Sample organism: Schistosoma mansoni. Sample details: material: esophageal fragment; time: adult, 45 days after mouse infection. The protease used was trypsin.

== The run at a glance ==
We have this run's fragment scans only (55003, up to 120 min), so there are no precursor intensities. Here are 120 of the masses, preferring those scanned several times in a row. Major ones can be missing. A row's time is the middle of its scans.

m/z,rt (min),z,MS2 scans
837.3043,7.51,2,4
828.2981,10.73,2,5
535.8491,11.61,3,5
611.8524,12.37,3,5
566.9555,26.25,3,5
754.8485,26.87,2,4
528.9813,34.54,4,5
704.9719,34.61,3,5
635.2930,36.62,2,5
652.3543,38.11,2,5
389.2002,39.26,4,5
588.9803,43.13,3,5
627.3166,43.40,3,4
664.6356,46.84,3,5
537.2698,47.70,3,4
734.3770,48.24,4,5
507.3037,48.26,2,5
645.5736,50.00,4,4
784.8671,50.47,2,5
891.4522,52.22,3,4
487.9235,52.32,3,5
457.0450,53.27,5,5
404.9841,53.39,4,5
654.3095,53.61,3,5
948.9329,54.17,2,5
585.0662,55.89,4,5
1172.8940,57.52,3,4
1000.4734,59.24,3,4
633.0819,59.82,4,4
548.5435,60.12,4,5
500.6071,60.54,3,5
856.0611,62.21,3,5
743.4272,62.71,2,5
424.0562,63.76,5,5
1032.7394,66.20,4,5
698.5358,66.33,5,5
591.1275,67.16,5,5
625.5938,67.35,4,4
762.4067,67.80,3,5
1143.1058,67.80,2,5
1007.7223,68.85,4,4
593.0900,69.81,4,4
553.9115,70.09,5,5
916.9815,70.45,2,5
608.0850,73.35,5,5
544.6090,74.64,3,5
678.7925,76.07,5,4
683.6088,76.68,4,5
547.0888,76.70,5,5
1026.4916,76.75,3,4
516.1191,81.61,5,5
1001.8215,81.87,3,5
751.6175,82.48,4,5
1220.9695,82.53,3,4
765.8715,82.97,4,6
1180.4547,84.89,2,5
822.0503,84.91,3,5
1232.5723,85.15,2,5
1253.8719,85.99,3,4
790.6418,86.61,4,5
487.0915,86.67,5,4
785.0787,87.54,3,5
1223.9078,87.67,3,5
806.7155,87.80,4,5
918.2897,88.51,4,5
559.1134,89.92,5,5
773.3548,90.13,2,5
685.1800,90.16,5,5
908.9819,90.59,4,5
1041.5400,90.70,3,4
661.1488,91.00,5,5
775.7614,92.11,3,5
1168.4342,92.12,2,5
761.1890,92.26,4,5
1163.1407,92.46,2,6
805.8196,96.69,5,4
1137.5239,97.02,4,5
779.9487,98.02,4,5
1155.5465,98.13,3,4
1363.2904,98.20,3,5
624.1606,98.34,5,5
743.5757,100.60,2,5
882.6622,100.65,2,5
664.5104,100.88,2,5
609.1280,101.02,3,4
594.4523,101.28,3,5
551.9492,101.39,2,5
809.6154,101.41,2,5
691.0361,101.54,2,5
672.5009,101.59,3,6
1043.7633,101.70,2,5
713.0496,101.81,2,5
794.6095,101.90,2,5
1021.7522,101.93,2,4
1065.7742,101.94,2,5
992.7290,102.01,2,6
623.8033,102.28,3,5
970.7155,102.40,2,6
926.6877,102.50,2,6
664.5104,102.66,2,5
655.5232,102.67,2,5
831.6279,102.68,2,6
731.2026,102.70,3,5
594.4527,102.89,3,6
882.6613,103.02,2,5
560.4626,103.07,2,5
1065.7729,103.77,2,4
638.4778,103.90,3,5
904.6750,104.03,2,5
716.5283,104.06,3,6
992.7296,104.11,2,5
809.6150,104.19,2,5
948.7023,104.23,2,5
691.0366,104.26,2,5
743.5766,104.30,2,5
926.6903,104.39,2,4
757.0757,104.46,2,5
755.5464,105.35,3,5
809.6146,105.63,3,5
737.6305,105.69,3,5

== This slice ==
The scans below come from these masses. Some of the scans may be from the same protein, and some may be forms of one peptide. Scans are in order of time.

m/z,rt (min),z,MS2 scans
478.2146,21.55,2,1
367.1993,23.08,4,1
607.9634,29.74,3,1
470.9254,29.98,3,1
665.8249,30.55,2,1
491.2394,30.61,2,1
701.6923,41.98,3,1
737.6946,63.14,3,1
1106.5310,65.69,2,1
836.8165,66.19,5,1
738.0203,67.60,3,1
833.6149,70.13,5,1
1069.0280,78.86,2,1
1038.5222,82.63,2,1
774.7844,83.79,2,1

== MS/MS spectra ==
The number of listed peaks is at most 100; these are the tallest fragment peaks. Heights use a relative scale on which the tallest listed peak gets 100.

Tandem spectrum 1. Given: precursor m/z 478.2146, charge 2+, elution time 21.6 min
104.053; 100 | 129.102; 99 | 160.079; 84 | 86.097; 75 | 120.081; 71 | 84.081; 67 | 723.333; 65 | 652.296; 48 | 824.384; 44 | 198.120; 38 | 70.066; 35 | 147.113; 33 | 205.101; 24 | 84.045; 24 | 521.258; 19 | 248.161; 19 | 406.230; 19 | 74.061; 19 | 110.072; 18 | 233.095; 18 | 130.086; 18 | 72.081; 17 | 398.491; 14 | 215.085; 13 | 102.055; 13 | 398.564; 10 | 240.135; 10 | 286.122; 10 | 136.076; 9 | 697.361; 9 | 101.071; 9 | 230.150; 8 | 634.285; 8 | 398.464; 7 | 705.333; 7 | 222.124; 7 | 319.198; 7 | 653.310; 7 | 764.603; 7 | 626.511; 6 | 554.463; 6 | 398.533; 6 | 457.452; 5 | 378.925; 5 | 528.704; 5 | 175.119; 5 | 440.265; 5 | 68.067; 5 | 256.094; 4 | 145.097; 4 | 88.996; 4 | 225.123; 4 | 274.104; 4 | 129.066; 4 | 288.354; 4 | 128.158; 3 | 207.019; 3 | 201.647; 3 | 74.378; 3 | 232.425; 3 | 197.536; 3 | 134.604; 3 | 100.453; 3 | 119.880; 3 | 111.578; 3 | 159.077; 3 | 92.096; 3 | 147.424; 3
Explained peaks:
m/z 147.113: y1 +K
m/z 248.161: y2 +T
m/z 319.198: y3 +A
m/z 406.230: y4 +S
m/z 521.258: y5 +D
m/z 652.296: y6 +M
m/z 723.333: y7 +A
m/z 824.384: y8 +T
m/z 233.095: b2 +MT
m/z 129.102: y1-H2O
m/z 130.086: y1-NH3
m/z 230.150: y2-H2O
m/z 634.285: y6-H2O
m/z 215.085: b2-H2O
m/z 286.122: b3-H2O
m/z 205.101: a2
m/z 256.094: int. DSA-H2O
m/z 274.104: int. DSA
m/z 74.061: Imm-T
m/z 84.081: Imm-K-NH3
m/z 104.053: Imm-M
Leading candidate: MTAMDSATK
Reliability: confident
Protein: F-ATPase gamma subunit (G4LVB6)

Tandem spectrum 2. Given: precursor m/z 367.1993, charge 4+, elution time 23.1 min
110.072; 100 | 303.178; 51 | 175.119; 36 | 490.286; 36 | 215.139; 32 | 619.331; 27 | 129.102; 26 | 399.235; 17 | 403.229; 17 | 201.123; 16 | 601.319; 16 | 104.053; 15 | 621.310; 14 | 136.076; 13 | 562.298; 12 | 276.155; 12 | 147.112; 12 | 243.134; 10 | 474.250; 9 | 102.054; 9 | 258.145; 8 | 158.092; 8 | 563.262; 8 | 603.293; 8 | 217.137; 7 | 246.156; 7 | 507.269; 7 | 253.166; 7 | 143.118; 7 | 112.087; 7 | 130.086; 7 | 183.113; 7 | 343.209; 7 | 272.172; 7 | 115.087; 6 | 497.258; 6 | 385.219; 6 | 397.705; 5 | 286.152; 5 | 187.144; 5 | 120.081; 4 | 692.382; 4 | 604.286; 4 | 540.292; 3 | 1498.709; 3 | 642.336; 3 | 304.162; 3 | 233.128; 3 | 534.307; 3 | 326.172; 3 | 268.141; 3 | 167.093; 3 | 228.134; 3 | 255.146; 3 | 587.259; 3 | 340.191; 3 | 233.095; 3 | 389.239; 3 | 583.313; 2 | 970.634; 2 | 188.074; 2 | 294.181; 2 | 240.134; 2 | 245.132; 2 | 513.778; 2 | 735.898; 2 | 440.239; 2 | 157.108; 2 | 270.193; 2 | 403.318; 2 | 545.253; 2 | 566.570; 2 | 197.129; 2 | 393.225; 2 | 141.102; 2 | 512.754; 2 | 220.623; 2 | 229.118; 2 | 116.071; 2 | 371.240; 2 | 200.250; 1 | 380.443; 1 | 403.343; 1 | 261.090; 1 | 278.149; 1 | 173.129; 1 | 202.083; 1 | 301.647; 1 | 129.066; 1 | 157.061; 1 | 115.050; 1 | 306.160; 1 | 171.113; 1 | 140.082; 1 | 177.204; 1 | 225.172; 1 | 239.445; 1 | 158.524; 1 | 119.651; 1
Explained peaks:
m/z 175.119: y1 +R
m/z 246.156: y2 +A
m/z 303.178: y3 +G
m/z 440.239: y4 +H
m/z 220.623: y4++
m/z 497.258: y5 +G
m/z 619.331: y11++
m/z 229.118: b2 +DL
m/z 385.219: b3 +R
m/z 513.778: b9++
m/z 157.108: y1-H2O
m/z 158.092: y1-NH3
m/z 286.152: y3-NH3
m/z 233.128: b4-NH3++
m/z 692.382: b6-NH3
m/z 201.123: a2
m/z 642.336: int. PARPYG
m/z 110.072: Imm-H
m/z 112.087: Imm-R-NH3
m/z 136.076: Imm-Y
Leading candidate: DLRPARPYGHGAR
Reliability: confident
Protein: F-ATPase gamma subunit (G4LVB6)

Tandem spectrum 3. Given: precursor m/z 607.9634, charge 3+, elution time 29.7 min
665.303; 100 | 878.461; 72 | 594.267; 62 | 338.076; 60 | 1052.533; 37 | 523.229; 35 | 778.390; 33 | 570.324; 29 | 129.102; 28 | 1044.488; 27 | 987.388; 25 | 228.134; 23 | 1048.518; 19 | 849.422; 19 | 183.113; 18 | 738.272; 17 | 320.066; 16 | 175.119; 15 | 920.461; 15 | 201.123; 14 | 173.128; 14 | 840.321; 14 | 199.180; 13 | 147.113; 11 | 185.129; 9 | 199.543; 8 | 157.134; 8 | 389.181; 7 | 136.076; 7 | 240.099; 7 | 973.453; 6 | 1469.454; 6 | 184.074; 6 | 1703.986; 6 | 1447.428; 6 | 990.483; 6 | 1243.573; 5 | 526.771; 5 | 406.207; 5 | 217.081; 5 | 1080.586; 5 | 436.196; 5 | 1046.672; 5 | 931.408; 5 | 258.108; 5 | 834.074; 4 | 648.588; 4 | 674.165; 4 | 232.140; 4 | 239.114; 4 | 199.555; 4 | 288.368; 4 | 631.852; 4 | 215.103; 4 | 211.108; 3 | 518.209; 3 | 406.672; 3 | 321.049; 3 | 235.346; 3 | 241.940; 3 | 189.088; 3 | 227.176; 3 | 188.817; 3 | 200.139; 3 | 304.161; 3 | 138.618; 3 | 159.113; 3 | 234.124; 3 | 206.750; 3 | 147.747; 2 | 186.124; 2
Explained peaks:
m/z 175.119: y1 +R
m/z 436.196: y3 +C[+57.0215]T
m/z 523.229: y4 +S
m/z 594.267: y5 +A
m/z 665.303: y6 +A
m/z 778.390: y7 +I
m/z 849.422: y8 +A
m/z 920.461: y9 +A
m/z 1048.518: y11 +GA
m/z 201.123: b2 +LS
m/z 973.453: b11
m/z 1044.488: b12 +A
m/z 183.113: b2-H2O
m/z 173.128: a2
m/z 157.134: int. AI-CO
m/z 185.129: int. AI
m/z 186.124: int. GK
m/z 189.088: int. SE-CO
m/z 217.081: int. SE
Leading candidate: LSEDGSGKGAAAIAASC[+57.0215]TR
Reliability: confident
Protein: Hexokinase (Q26609)

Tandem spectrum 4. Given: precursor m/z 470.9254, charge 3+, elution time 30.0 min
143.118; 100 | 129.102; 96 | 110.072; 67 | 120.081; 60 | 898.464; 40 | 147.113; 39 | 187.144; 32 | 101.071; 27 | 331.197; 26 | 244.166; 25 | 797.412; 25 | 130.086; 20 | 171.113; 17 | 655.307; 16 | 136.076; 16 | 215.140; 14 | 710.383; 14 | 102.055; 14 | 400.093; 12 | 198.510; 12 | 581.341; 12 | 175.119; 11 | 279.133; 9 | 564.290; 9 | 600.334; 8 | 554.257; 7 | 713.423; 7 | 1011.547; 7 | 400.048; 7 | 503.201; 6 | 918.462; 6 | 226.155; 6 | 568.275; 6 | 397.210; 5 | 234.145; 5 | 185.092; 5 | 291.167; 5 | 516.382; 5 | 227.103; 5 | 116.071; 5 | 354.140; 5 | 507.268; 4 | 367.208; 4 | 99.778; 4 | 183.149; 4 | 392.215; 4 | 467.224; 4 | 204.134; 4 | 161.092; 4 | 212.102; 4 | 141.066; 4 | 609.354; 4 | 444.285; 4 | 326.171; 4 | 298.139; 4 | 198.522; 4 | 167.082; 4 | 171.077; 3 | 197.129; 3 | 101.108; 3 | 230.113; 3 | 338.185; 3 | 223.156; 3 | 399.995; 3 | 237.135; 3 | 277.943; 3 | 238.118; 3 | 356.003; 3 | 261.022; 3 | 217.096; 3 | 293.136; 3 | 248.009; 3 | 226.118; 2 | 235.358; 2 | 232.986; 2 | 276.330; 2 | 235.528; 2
Explained peaks:
m/z 147.113: y1 +K
m/z 244.166: y2 +P
m/z 331.197: y3 +S
m/z 444.285: y4 +L
m/z 581.341: y5 +H
m/z 710.383: y6 +E
m/z 797.412: y7 +S
m/z 898.464: y8 +T
m/z 1011.547: y9 +L
m/z 171.113: b2 +AV
m/z 129.102: y1-H2O
m/z 130.086: y1-NH3
m/z 226.155: y2-H2O
m/z 143.118: a2
m/z 167.082: int. SP-H2O
m/z 185.092: int. SP
m/z 187.144: int. TL-CO
m/z 197.129: int. TL-H2O
m/z 212.102: int. QT-H2O
m/z 215.140: int. TL
m/z 230.113: int. QT
m/z 338.185: int. HLS
m/z 354.140: int. SEH
m/z 467.224: int. SEHL
m/z 101.071: Imm-Q
m/z 101.108: Imm-K
m/z 102.055: Imm-E
m/z 110.072: Imm-H
Leading candidate: AVQTLTSEHLSPK
Reliability: confident
Protein: Large ribosomal subunit protein uL29m (G4VDE9)

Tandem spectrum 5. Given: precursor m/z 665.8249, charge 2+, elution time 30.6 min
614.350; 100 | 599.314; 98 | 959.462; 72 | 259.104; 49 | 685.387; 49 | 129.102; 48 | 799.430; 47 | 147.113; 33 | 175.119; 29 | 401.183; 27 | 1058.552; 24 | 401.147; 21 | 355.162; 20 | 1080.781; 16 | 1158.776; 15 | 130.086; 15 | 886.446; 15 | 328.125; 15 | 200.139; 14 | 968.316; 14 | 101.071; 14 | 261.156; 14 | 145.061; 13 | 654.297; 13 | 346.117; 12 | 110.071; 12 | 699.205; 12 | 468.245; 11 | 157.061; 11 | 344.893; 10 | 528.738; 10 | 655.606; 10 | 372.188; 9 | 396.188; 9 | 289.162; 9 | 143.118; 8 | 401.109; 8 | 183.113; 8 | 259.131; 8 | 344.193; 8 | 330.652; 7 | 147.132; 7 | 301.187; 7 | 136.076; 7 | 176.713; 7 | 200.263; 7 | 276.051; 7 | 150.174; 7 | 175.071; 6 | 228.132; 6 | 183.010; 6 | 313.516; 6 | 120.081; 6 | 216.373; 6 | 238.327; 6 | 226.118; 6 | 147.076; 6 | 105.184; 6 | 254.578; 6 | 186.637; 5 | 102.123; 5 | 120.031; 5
Explained peaks:
m/z 147.113: y1 +K
m/z 614.350: y5
m/z 685.387: y6 +A
m/z 799.430: y7 +N
m/z 959.462: y8 +C[+57.0215]
m/z 145.061: b2 +SG
m/z 259.104: b3 +N
m/z 372.188: b4 +I
m/z 129.102: y1-H2O
m/z 130.086: y1-NH3
m/z 355.162: b4-NH3
m/z 344.193: a4
m/z 346.117: int. C[+57.0215]NA
m/z 468.245: int. PEQL
m/z 101.071: Imm-Q
Leading candidate: SGNIC[+57.0215]NAPEQLK
Reliability: confident
Protein: Protein VAC14 homolog (A0A5K4F1H6)

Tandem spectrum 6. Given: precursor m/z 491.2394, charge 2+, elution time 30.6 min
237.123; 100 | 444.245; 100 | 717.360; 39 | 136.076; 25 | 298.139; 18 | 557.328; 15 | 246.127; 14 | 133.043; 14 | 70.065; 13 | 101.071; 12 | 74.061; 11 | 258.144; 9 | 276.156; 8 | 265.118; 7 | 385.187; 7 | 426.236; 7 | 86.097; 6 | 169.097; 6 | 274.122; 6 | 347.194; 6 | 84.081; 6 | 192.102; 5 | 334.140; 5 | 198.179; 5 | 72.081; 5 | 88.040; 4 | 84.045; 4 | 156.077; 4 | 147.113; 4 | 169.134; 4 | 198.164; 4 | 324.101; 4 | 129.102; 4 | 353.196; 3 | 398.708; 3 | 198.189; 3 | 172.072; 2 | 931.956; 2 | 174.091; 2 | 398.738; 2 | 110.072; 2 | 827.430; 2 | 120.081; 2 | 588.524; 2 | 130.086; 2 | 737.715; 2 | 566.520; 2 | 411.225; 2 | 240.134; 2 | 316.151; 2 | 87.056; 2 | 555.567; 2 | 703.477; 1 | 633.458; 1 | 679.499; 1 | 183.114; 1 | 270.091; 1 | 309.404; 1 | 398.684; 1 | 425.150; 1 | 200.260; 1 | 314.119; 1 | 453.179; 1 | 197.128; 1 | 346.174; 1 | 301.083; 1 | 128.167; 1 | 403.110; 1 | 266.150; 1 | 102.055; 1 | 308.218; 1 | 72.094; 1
Explained peaks:
m/z 147.113: y1 +K
m/z 276.156: y2 +E
m/z 347.194: y3 +A
m/z 444.245: y4 +P
m/z 557.328: y5 +I
m/z 717.360: y6 +C[+57.0215]
m/z 265.118: b2 +TY
m/z 425.150: b3 +C[+57.0215]
m/z 129.102: y1-H2O
m/z 130.086: y1-NH3
m/z 258.144: y2-H2O
m/z 426.236: y4-H2O
m/z 74.061: a1
m/z 237.123: a2
m/z 169.097: int. PA
m/z 246.127: int. C[+57.0215]I-CO
m/z 274.122: int. C[+57.0215]I
m/z 298.139: int. PAE
m/z 324.101: int. YC[+57.0215]
m/z 411.225: int. IPAE
m/z 70.065: Imm-P
m/z 84.045: Imm-E-H2O
m/z 84.081: Imm-K-NH3
m/z 86.097: Imm-L/I
m/z 102.055: Imm-E
m/z 133.043: Imm-C(cam)
m/z 136.076: Imm-Y
Leading candidate: TYC[+57.0215]IPAEK
Reliability: confident
Protein: Hexokinase (Q26609)

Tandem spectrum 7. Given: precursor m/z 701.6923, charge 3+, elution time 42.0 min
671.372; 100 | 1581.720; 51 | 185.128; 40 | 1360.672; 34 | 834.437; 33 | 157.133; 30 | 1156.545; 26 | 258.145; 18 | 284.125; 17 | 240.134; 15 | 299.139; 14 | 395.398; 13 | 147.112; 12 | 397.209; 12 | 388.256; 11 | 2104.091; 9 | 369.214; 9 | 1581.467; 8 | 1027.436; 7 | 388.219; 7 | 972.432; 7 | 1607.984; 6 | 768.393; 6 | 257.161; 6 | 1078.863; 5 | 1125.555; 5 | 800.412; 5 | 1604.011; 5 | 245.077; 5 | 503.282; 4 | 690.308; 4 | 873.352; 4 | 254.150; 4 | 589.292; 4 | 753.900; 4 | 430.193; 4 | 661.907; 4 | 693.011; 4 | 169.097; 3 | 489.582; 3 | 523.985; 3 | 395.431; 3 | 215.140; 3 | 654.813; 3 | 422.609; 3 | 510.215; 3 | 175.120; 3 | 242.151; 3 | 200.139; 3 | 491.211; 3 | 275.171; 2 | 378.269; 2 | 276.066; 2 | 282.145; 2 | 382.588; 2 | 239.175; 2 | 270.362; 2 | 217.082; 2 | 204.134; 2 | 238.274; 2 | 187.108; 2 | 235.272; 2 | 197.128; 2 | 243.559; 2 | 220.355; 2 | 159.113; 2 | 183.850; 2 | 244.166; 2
Explained peaks:
m/z 147.112: y1 +K
m/z 275.171: y2 +Q
m/z 388.256: y3 +I
m/z 503.282: y4 +D
m/z 671.372: y6 +PA
m/z 834.437: y7 +Y
m/z 1360.672: y12
m/z 185.128: b2 +LA
m/z 1156.545: b11
m/z 257.161: y2-H2O
m/z 258.145: y2-NH3
m/z 157.133: a2
m/z 159.113: int. VS-CO
m/z 169.097: int. PA
m/z 187.108: int. VS
m/z 217.082: int. DE-CO
m/z 242.151: int. IQ
m/z 245.077: int. DE
m/z 284.125: int. PAD
m/z 397.209: int. PADI
m/z 430.193: int. SDNI
m/z 690.308: int. PSDNIY
Leading candidate: LAVSDEKPSDNIYPADIQK
Reliability: confident
Protein: Protein VAC14 homolog (A0A5K4F1H6)

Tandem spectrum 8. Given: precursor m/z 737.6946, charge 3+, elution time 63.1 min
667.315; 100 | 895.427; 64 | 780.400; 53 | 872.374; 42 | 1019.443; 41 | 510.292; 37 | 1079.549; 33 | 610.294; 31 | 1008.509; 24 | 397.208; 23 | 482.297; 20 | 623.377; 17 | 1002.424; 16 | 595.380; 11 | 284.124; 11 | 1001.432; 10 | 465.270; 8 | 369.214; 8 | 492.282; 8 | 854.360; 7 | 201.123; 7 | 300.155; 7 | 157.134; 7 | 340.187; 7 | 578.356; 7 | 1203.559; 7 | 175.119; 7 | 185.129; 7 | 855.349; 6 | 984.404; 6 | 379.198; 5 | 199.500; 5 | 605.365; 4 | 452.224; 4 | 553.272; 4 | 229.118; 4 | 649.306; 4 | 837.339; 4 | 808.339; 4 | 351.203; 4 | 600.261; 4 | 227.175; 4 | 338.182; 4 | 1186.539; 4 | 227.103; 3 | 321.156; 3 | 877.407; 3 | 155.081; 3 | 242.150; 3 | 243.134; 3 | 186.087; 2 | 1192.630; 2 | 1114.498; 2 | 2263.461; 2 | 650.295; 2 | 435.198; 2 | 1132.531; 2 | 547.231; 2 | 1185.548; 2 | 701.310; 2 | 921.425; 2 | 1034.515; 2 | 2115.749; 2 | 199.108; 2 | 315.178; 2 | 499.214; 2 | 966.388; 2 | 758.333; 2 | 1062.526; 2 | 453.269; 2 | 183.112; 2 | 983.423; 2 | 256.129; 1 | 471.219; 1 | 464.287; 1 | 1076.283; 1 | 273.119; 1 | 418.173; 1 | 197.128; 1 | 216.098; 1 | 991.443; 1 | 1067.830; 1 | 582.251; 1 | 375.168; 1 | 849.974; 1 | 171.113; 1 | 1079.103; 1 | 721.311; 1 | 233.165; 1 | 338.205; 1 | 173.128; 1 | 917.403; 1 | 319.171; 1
Explained peaks:
m/z 175.119: y1 +R
m/z 338.182: y2 +Y
m/z 452.224: y3 +N
m/z 553.272: y4 +T
m/z 610.294: y5 +G
m/z 667.315: y6 +G
m/z 780.400: y7 +L
m/z 895.427: y8 +D
m/z 1008.509: y9 +L
m/z 1079.549: y10 +A
m/z 1192.630: y11 +L
m/z 199.108: b2 +TP
m/z 471.219: b5 +NGT
m/z 600.261: b6 +E
m/z 701.310: b7 +T
m/z 758.333: b8 +G
m/z 872.374: b9 +N
m/z 1019.443: b10 +F
m/z 1132.531: b11 +L
m/z 1203.559: b12 +A
m/z 321.156: y2-NH3
m/z 435.198: y3-NH3
m/z 649.306: y6-H2O
m/z 650.295: y6-NH3
m/z 1062.526: y10-NH3
m/z 582.251: b6-H2O
m/z 854.360: b9-H2O
m/z 855.349: b9-NH3
m/z 1001.432: b10-H2O
m/z 1002.424: b10-NH3
m/z 1185.548: b12-H2O
m/z 1186.539: b12-NH3
m/z 171.113: a2
m/z 991.443: a10
m/z 157.134: int. LA-CO
m/z 185.129: int. LA
m/z 201.123: int. LD-CO
m/z 216.098: int. TN
m/z 229.118: int. LD
m/z 273.119: int. NGT
m/z 300.155: int. ALD
m/z 499.214: int. PNGTE
Leading candidate: TPNGTETGNFLALDLGGTNYR
Reliability: confident
Protein: Hexokinase (Q26609)

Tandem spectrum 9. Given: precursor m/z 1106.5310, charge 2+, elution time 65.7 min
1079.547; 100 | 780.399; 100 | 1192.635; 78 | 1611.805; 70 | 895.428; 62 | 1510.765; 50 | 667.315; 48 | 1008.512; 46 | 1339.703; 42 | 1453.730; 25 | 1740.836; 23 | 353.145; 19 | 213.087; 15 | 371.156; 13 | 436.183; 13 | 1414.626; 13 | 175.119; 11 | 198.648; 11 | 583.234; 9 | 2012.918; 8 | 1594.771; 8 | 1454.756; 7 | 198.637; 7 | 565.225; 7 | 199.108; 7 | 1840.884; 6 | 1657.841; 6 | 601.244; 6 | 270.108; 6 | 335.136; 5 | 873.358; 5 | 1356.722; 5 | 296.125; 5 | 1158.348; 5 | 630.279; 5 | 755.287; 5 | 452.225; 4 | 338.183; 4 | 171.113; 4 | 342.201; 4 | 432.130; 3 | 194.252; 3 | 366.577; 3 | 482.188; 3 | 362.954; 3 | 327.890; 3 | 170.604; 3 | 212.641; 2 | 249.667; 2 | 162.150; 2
Against scan 8, this peptide measures about 0.99 Da heavier. Shared peaks include that scan's y2, y3, y6, y7, y8, y9, y10 and y11. Moved by the same mass: that scan's b6 to 601.244, b9 to 873.358.
Explained peaks:
m/z 175.119: y1 +R
m/z 338.183: y2 +Y
m/z 452.225: y3 +N
m/z 667.315: y6 +GGT
m/z 780.399: y7 +L
m/z 895.428: y8 +D
m/z 1008.512: y9 +L
m/z 1079.547: y10 +A
m/z 1192.635: y11 +L
m/z 1339.703: y12 +F
m/z 1453.730: y13 +N
m/z 1510.765: y14 +G
m/z 1611.805: y15 +T
m/z 199.108: b2 +TP
m/z 371.156: b4 +N[+0.9840]G
m/z 601.244: b6 +TE
m/z 873.358: b9 +TGN
m/z 296.125: b3-H2O
m/z 353.145: b4-H2O
m/z 583.234: b6-H2O
m/z 171.113: a2
m/z 213.087: int. PN[+0.9840]
m/z 270.108: int. PN[+0.9840]G
m/z 342.201: int. LDL
m/z 436.183: int. GTNY
Leading candidate: TPN[+0.9840]GTETGNFLALDLGGTNYR
Reliability: confident
Protein: Hexokinase (Q26609)

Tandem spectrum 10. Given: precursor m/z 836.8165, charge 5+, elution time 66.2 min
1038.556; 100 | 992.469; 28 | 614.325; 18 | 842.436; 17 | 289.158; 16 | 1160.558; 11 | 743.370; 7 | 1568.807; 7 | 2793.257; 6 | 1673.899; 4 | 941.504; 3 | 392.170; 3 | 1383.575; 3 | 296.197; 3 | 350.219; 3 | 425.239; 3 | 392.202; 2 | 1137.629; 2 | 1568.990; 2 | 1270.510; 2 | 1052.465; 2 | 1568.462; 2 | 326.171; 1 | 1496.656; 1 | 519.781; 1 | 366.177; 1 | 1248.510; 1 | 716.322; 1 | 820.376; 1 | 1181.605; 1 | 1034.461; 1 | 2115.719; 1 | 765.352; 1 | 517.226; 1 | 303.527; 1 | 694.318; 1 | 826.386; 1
Explained peaks:
m/z 614.325: y5
m/z 743.370: y6 +E
m/z 842.436: y7 +V
m/z 941.504: y8 +V
m/z 1038.556: y9 +P
m/z 519.781: y9++
m/z 1137.629: y10 +V
m/z 992.469: b8
m/z 1160.558: b10 +PA
m/z 2793.257: b23
m/z 296.197: int. VPV
m/z 326.171: int. VEP
m/z 350.219: int. LHV
m/z 366.177: int. DLH
m/z 425.239: int. PVVE
Leading candidate: YLTDVERDPAHLLYNTHYM[+15.9949]LTDDLHVPVVEPIDNR
Reliability: fairly confident
Protein: Hexokinase (Q26609)

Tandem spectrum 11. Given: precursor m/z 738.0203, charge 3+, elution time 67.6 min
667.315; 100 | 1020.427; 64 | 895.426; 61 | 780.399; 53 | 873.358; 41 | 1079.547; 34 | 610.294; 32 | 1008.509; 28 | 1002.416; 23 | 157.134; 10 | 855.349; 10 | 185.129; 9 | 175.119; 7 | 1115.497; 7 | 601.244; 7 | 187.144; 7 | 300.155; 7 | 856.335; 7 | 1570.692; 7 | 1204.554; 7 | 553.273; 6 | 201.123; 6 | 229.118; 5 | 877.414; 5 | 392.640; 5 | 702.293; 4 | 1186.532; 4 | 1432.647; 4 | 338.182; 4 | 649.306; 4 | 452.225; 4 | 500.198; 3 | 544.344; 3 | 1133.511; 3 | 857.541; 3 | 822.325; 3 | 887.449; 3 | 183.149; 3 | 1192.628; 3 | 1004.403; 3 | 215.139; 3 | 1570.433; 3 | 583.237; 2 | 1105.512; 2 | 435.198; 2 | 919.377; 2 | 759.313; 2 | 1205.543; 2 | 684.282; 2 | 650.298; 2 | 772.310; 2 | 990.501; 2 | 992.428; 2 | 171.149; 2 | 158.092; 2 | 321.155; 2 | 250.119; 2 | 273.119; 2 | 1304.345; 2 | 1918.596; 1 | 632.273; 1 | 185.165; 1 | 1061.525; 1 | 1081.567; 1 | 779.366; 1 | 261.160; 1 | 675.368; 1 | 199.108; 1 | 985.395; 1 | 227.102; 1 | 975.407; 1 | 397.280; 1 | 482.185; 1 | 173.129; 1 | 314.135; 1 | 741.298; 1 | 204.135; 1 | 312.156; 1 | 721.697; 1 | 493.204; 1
Same neutral mass as scan 9, at another charge, but 2 min later. Shared peaks include scan 9's y2, y3, y6, y7, y8, y9, y10 and y11.
Explained peaks:
m/z 175.119: y1 +R
m/z 338.182: y2 +Y
m/z 452.225: y3 +N
m/z 553.273: y4 +T
m/z 610.294: y5 +G
m/z 667.315: y6 +G
m/z 780.399: y7 +L
m/z 895.426: y8 +D
m/z 1008.509: y9 +L
m/z 1079.547: y10 +A
m/z 1192.628: y11 +L
m/z 199.108: b2 +TP
m/z 314.135: b3 +N[+0.9840]
m/z 601.244: b6 +GTE
m/z 702.293: b7 +T
m/z 759.313: b8 +G
m/z 873.358: b9 +N
m/z 1020.427: b10 +F
m/z 1133.511: b11 +L
m/z 1204.554: b12 +A
m/z 1432.647: b14 +LD
m/z 158.092: y1-NH3
m/z 321.155: y2-NH3
m/z 435.198: y3-NH3
m/z 649.306: y6-H2O
m/z 877.414: y8-H2O
m/z 990.501: y9-H2O
m/z 583.237: b6-H2O
m/z 684.282: b7-H2O
m/z 741.298: b8-H2O
m/z 855.349: b9-H2O
m/z 856.335: b9-NH3
m/z 1002.416: b10-H2O
m/z 1115.497: b11-H2O
m/z 1186.532: b12-H2O
m/z 992.428: a10
m/z 1105.512: a11
m/z 157.134: int. LA-CO
m/z 185.129: int. LA
m/z 201.123: int. LD-CO
m/z 229.118: int. LD
m/z 261.160: int. FL
m/z 273.119: int. TGN
m/z 300.155: int. ALD
m/z 500.198: int. PN[+0.9840]GTE
Leading candidate: TPN[+0.9840]GTETGNFLALDLGGTNYR
Reliability: fairly confident
Protein: Hexokinase (Q26609)

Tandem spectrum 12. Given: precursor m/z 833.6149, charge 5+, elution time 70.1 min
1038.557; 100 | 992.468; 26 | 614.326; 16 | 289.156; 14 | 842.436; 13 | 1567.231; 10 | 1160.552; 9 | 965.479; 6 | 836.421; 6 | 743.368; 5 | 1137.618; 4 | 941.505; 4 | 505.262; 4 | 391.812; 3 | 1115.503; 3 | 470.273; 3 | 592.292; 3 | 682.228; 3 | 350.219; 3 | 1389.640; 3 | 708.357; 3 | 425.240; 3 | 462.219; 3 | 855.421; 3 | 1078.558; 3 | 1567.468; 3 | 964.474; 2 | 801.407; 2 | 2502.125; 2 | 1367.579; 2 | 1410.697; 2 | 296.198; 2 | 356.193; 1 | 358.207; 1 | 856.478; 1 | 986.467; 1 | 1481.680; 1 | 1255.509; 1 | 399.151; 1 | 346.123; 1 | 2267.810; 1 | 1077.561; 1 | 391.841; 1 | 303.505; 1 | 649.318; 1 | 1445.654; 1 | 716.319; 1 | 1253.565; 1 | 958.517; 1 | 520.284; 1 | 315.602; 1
Relative to scan 10, the neutral mass is about 16.01 Da lighter. The peaks in common include scan 10's b8, b10, y5, y6, y7, y8, y9 and y10.
Explained peaks:
m/z 614.326: y5
m/z 743.368: y6 +E
m/z 842.436: y7 +V
m/z 941.505: y8 +V
m/z 1038.557: y9 +P
m/z 1137.618: y10 +V
m/z 592.292: b5
m/z 992.468: b8 +ERD
m/z 1160.552: b10 +PA
m/z 649.318: b11++ +H
m/z 1410.697: b12 +L
m/z 964.474: a8
m/z 296.198: int. VPV
m/z 350.219: int. LHV
m/z 425.240: int. PVVE
Leading candidate: YLTDVERDPAHLLYNTHYMLTDDLHVPVVEPIDNR
Reliability: fairly confident
Protein: Hexokinase (Q26609)

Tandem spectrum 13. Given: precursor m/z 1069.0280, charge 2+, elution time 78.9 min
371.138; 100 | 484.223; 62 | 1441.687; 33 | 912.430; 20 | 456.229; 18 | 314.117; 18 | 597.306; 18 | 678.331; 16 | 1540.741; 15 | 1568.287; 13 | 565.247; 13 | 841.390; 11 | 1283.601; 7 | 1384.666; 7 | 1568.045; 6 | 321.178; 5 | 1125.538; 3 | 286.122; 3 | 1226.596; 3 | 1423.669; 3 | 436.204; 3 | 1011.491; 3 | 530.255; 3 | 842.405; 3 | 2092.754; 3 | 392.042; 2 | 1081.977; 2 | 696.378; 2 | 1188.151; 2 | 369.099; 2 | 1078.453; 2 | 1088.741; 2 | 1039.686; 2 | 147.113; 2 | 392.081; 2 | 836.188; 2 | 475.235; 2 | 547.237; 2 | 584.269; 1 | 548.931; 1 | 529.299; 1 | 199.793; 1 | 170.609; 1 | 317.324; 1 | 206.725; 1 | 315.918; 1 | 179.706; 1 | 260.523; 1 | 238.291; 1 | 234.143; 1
Explained peaks:
m/z 147.113: y1 +K
m/z 234.143: y2 +S
m/z 321.178: y3 +S
m/z 436.204: y4 +D
m/z 565.247: y5 +E
m/z 678.331: y6 +I
m/z 841.390: y7 +Y
m/z 912.430: y8 +A
m/z 1011.491: y9 +V
m/z 1125.538: y10 +N
m/z 1226.596: y11 +T
m/z 1283.601: y12 +G
m/z 1384.666: y13 +T
m/z 1441.687: y14 +G
m/z 1540.741: y15 +V
m/z 314.117: b3 +C[+39.9949]AV
m/z 371.138: b4 +G
m/z 484.223: b5 +L
m/z 597.306: b6 +I
m/z 696.378: b7 +V
m/z 547.237: y5-H2O
m/z 1423.669: y14-H2O
m/z 286.122: a3
m/z 456.229: a5
Leading candidate: C[+39.9949]AVGLIVGTGTNVAYIEDSSK
Reliability: leaning
Protein: Hexokinase (Q26609), if the peptide is right

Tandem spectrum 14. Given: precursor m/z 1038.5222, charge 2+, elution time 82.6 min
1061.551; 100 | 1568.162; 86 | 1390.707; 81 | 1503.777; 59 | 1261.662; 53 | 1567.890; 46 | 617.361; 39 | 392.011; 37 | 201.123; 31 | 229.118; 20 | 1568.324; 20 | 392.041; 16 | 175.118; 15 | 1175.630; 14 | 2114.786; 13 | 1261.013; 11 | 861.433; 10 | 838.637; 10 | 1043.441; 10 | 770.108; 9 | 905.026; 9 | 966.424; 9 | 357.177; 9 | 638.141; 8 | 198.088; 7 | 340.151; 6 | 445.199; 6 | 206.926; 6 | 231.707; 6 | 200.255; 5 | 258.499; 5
Explained peaks: no ion series assigned
Leading candidate: unassigned

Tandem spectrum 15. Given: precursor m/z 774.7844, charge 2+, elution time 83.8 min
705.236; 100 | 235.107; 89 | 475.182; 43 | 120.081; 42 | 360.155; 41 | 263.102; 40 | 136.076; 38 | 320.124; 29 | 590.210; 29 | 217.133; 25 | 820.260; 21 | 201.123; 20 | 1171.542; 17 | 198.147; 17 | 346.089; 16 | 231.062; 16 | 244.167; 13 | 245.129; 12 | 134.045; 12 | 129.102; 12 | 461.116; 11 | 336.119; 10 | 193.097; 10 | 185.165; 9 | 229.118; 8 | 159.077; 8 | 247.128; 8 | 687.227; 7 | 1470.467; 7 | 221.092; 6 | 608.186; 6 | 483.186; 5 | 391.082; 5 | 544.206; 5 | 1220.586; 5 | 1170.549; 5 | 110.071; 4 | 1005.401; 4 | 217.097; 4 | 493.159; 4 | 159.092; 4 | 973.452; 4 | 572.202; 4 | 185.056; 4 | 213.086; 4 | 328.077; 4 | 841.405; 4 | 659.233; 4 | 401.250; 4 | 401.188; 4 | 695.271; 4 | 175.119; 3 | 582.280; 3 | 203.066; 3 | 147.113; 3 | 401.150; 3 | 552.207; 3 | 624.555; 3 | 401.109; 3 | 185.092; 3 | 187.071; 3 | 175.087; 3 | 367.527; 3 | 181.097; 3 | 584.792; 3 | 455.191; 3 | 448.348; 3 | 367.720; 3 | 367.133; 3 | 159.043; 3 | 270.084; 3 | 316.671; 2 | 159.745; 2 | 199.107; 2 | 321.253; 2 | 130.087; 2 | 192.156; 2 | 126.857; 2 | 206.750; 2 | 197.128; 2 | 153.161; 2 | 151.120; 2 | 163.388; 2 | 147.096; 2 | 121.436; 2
Explained peaks:
m/z 134.045: y1 +D
m/z 247.128: y2 +L
m/z 263.102: b2 +DF
m/z 320.124: b3 +G
m/z 483.186: b4 +Y
m/z 695.271: b6 +DP
m/z 229.118: y2-H2O
m/z 235.107: a2
m/z 455.191: a4
m/z 336.119: int. GYD
m/z 346.089: int. DDD
m/z 360.155: int. DPF
m/z 461.116: int. DDDD
m/z 475.182: int. DPFD
m/z 493.159: int. FDDD
m/z 590.210: int. PFDDD
m/z 705.236: int. PFDDDD
m/z 120.081: Imm-F
m/z 136.076: Imm-Y
Leading candidate: DFGYDPFDDDDLD
Reliability: leaning
Protein: Transcriptional regulator (G4LYL4), if the peptide is right

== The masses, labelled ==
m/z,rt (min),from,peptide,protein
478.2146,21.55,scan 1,MTAMDSATK,F-ATPase gamma subunit (G4LVB6)
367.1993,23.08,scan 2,DLRPARPYGHGAR,F-ATPase gamma subunit (G4LVB6)
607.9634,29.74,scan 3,LSEDGSGKGAAAIAASC[+57.0215]TR,Hexokinase (Q26609)
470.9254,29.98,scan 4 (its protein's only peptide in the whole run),AVQTLTSEHLSPK,Large ribosomal subunit protein uL29m (G4VDE9) (rests on one peptide)
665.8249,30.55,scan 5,SGNIC[+57.0215]NAPEQLK,Protein VAC14 homolog (A0A5K4F1H6)
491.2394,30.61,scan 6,TYC[+57.0215]IPAEK,Hexokinase (Q26609)
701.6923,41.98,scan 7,LAVSDEKPSDNIYPADIQK,Protein VAC14 homolog (A0A5K4F1H6)
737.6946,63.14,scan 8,TPNGTETGNFLALDLGGTNYR,Hexokinase (Q26609)
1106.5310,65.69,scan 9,TPN[+0.9840]GTETGNFLALDLGGTNYR,Hexokinase (Q26609)
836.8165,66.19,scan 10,YLTDVERDPAHLLYNTHYM[+15.9949]LTDDLHVPVVEPIDNR,Hexokinase (Q26609)
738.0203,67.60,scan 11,TPN[+0.9840]GTETGNFLALDLGGTNYR,Hexokinase (Q26609)
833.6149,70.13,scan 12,YLTDVERDPAHLLYNTHYMLTDDLHVPVVEPIDNR,Hexokinase (Q26609)
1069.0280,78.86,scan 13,C[+39.9949]AVGLIVGTGTNVAYIEDSSK (uncertain),"Hexokinase (Q26609), if the peptide is right"
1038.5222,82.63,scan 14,unknown,-
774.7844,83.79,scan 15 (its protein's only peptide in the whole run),DFGYDPFDDDDLD (uncertain),"Transcriptional regulator (G4LYL4), if the peptide is right (rests on one peptide)"

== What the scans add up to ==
- Scans 1 and 2: 2 peptides of F-ATPase gamma subunit (G4LVB6). These scans cover residues 55-67 and 249-257 of its 292 residues.
- Scans 3, 6, 8, 9, 10, 11 and 12: 4 peptides of Hexokinase (Q26609). These scans cover residues 61-81, 100-107, 327-361 and 431-449 of its 451 residues. Scan 13 may belong here too.
- Scans 5 and 7: 2 peptides of Protein VAC14 homolog (A0A5K4F1H6). These scans cover residues 320-331 and 885-903 of its 939 residues.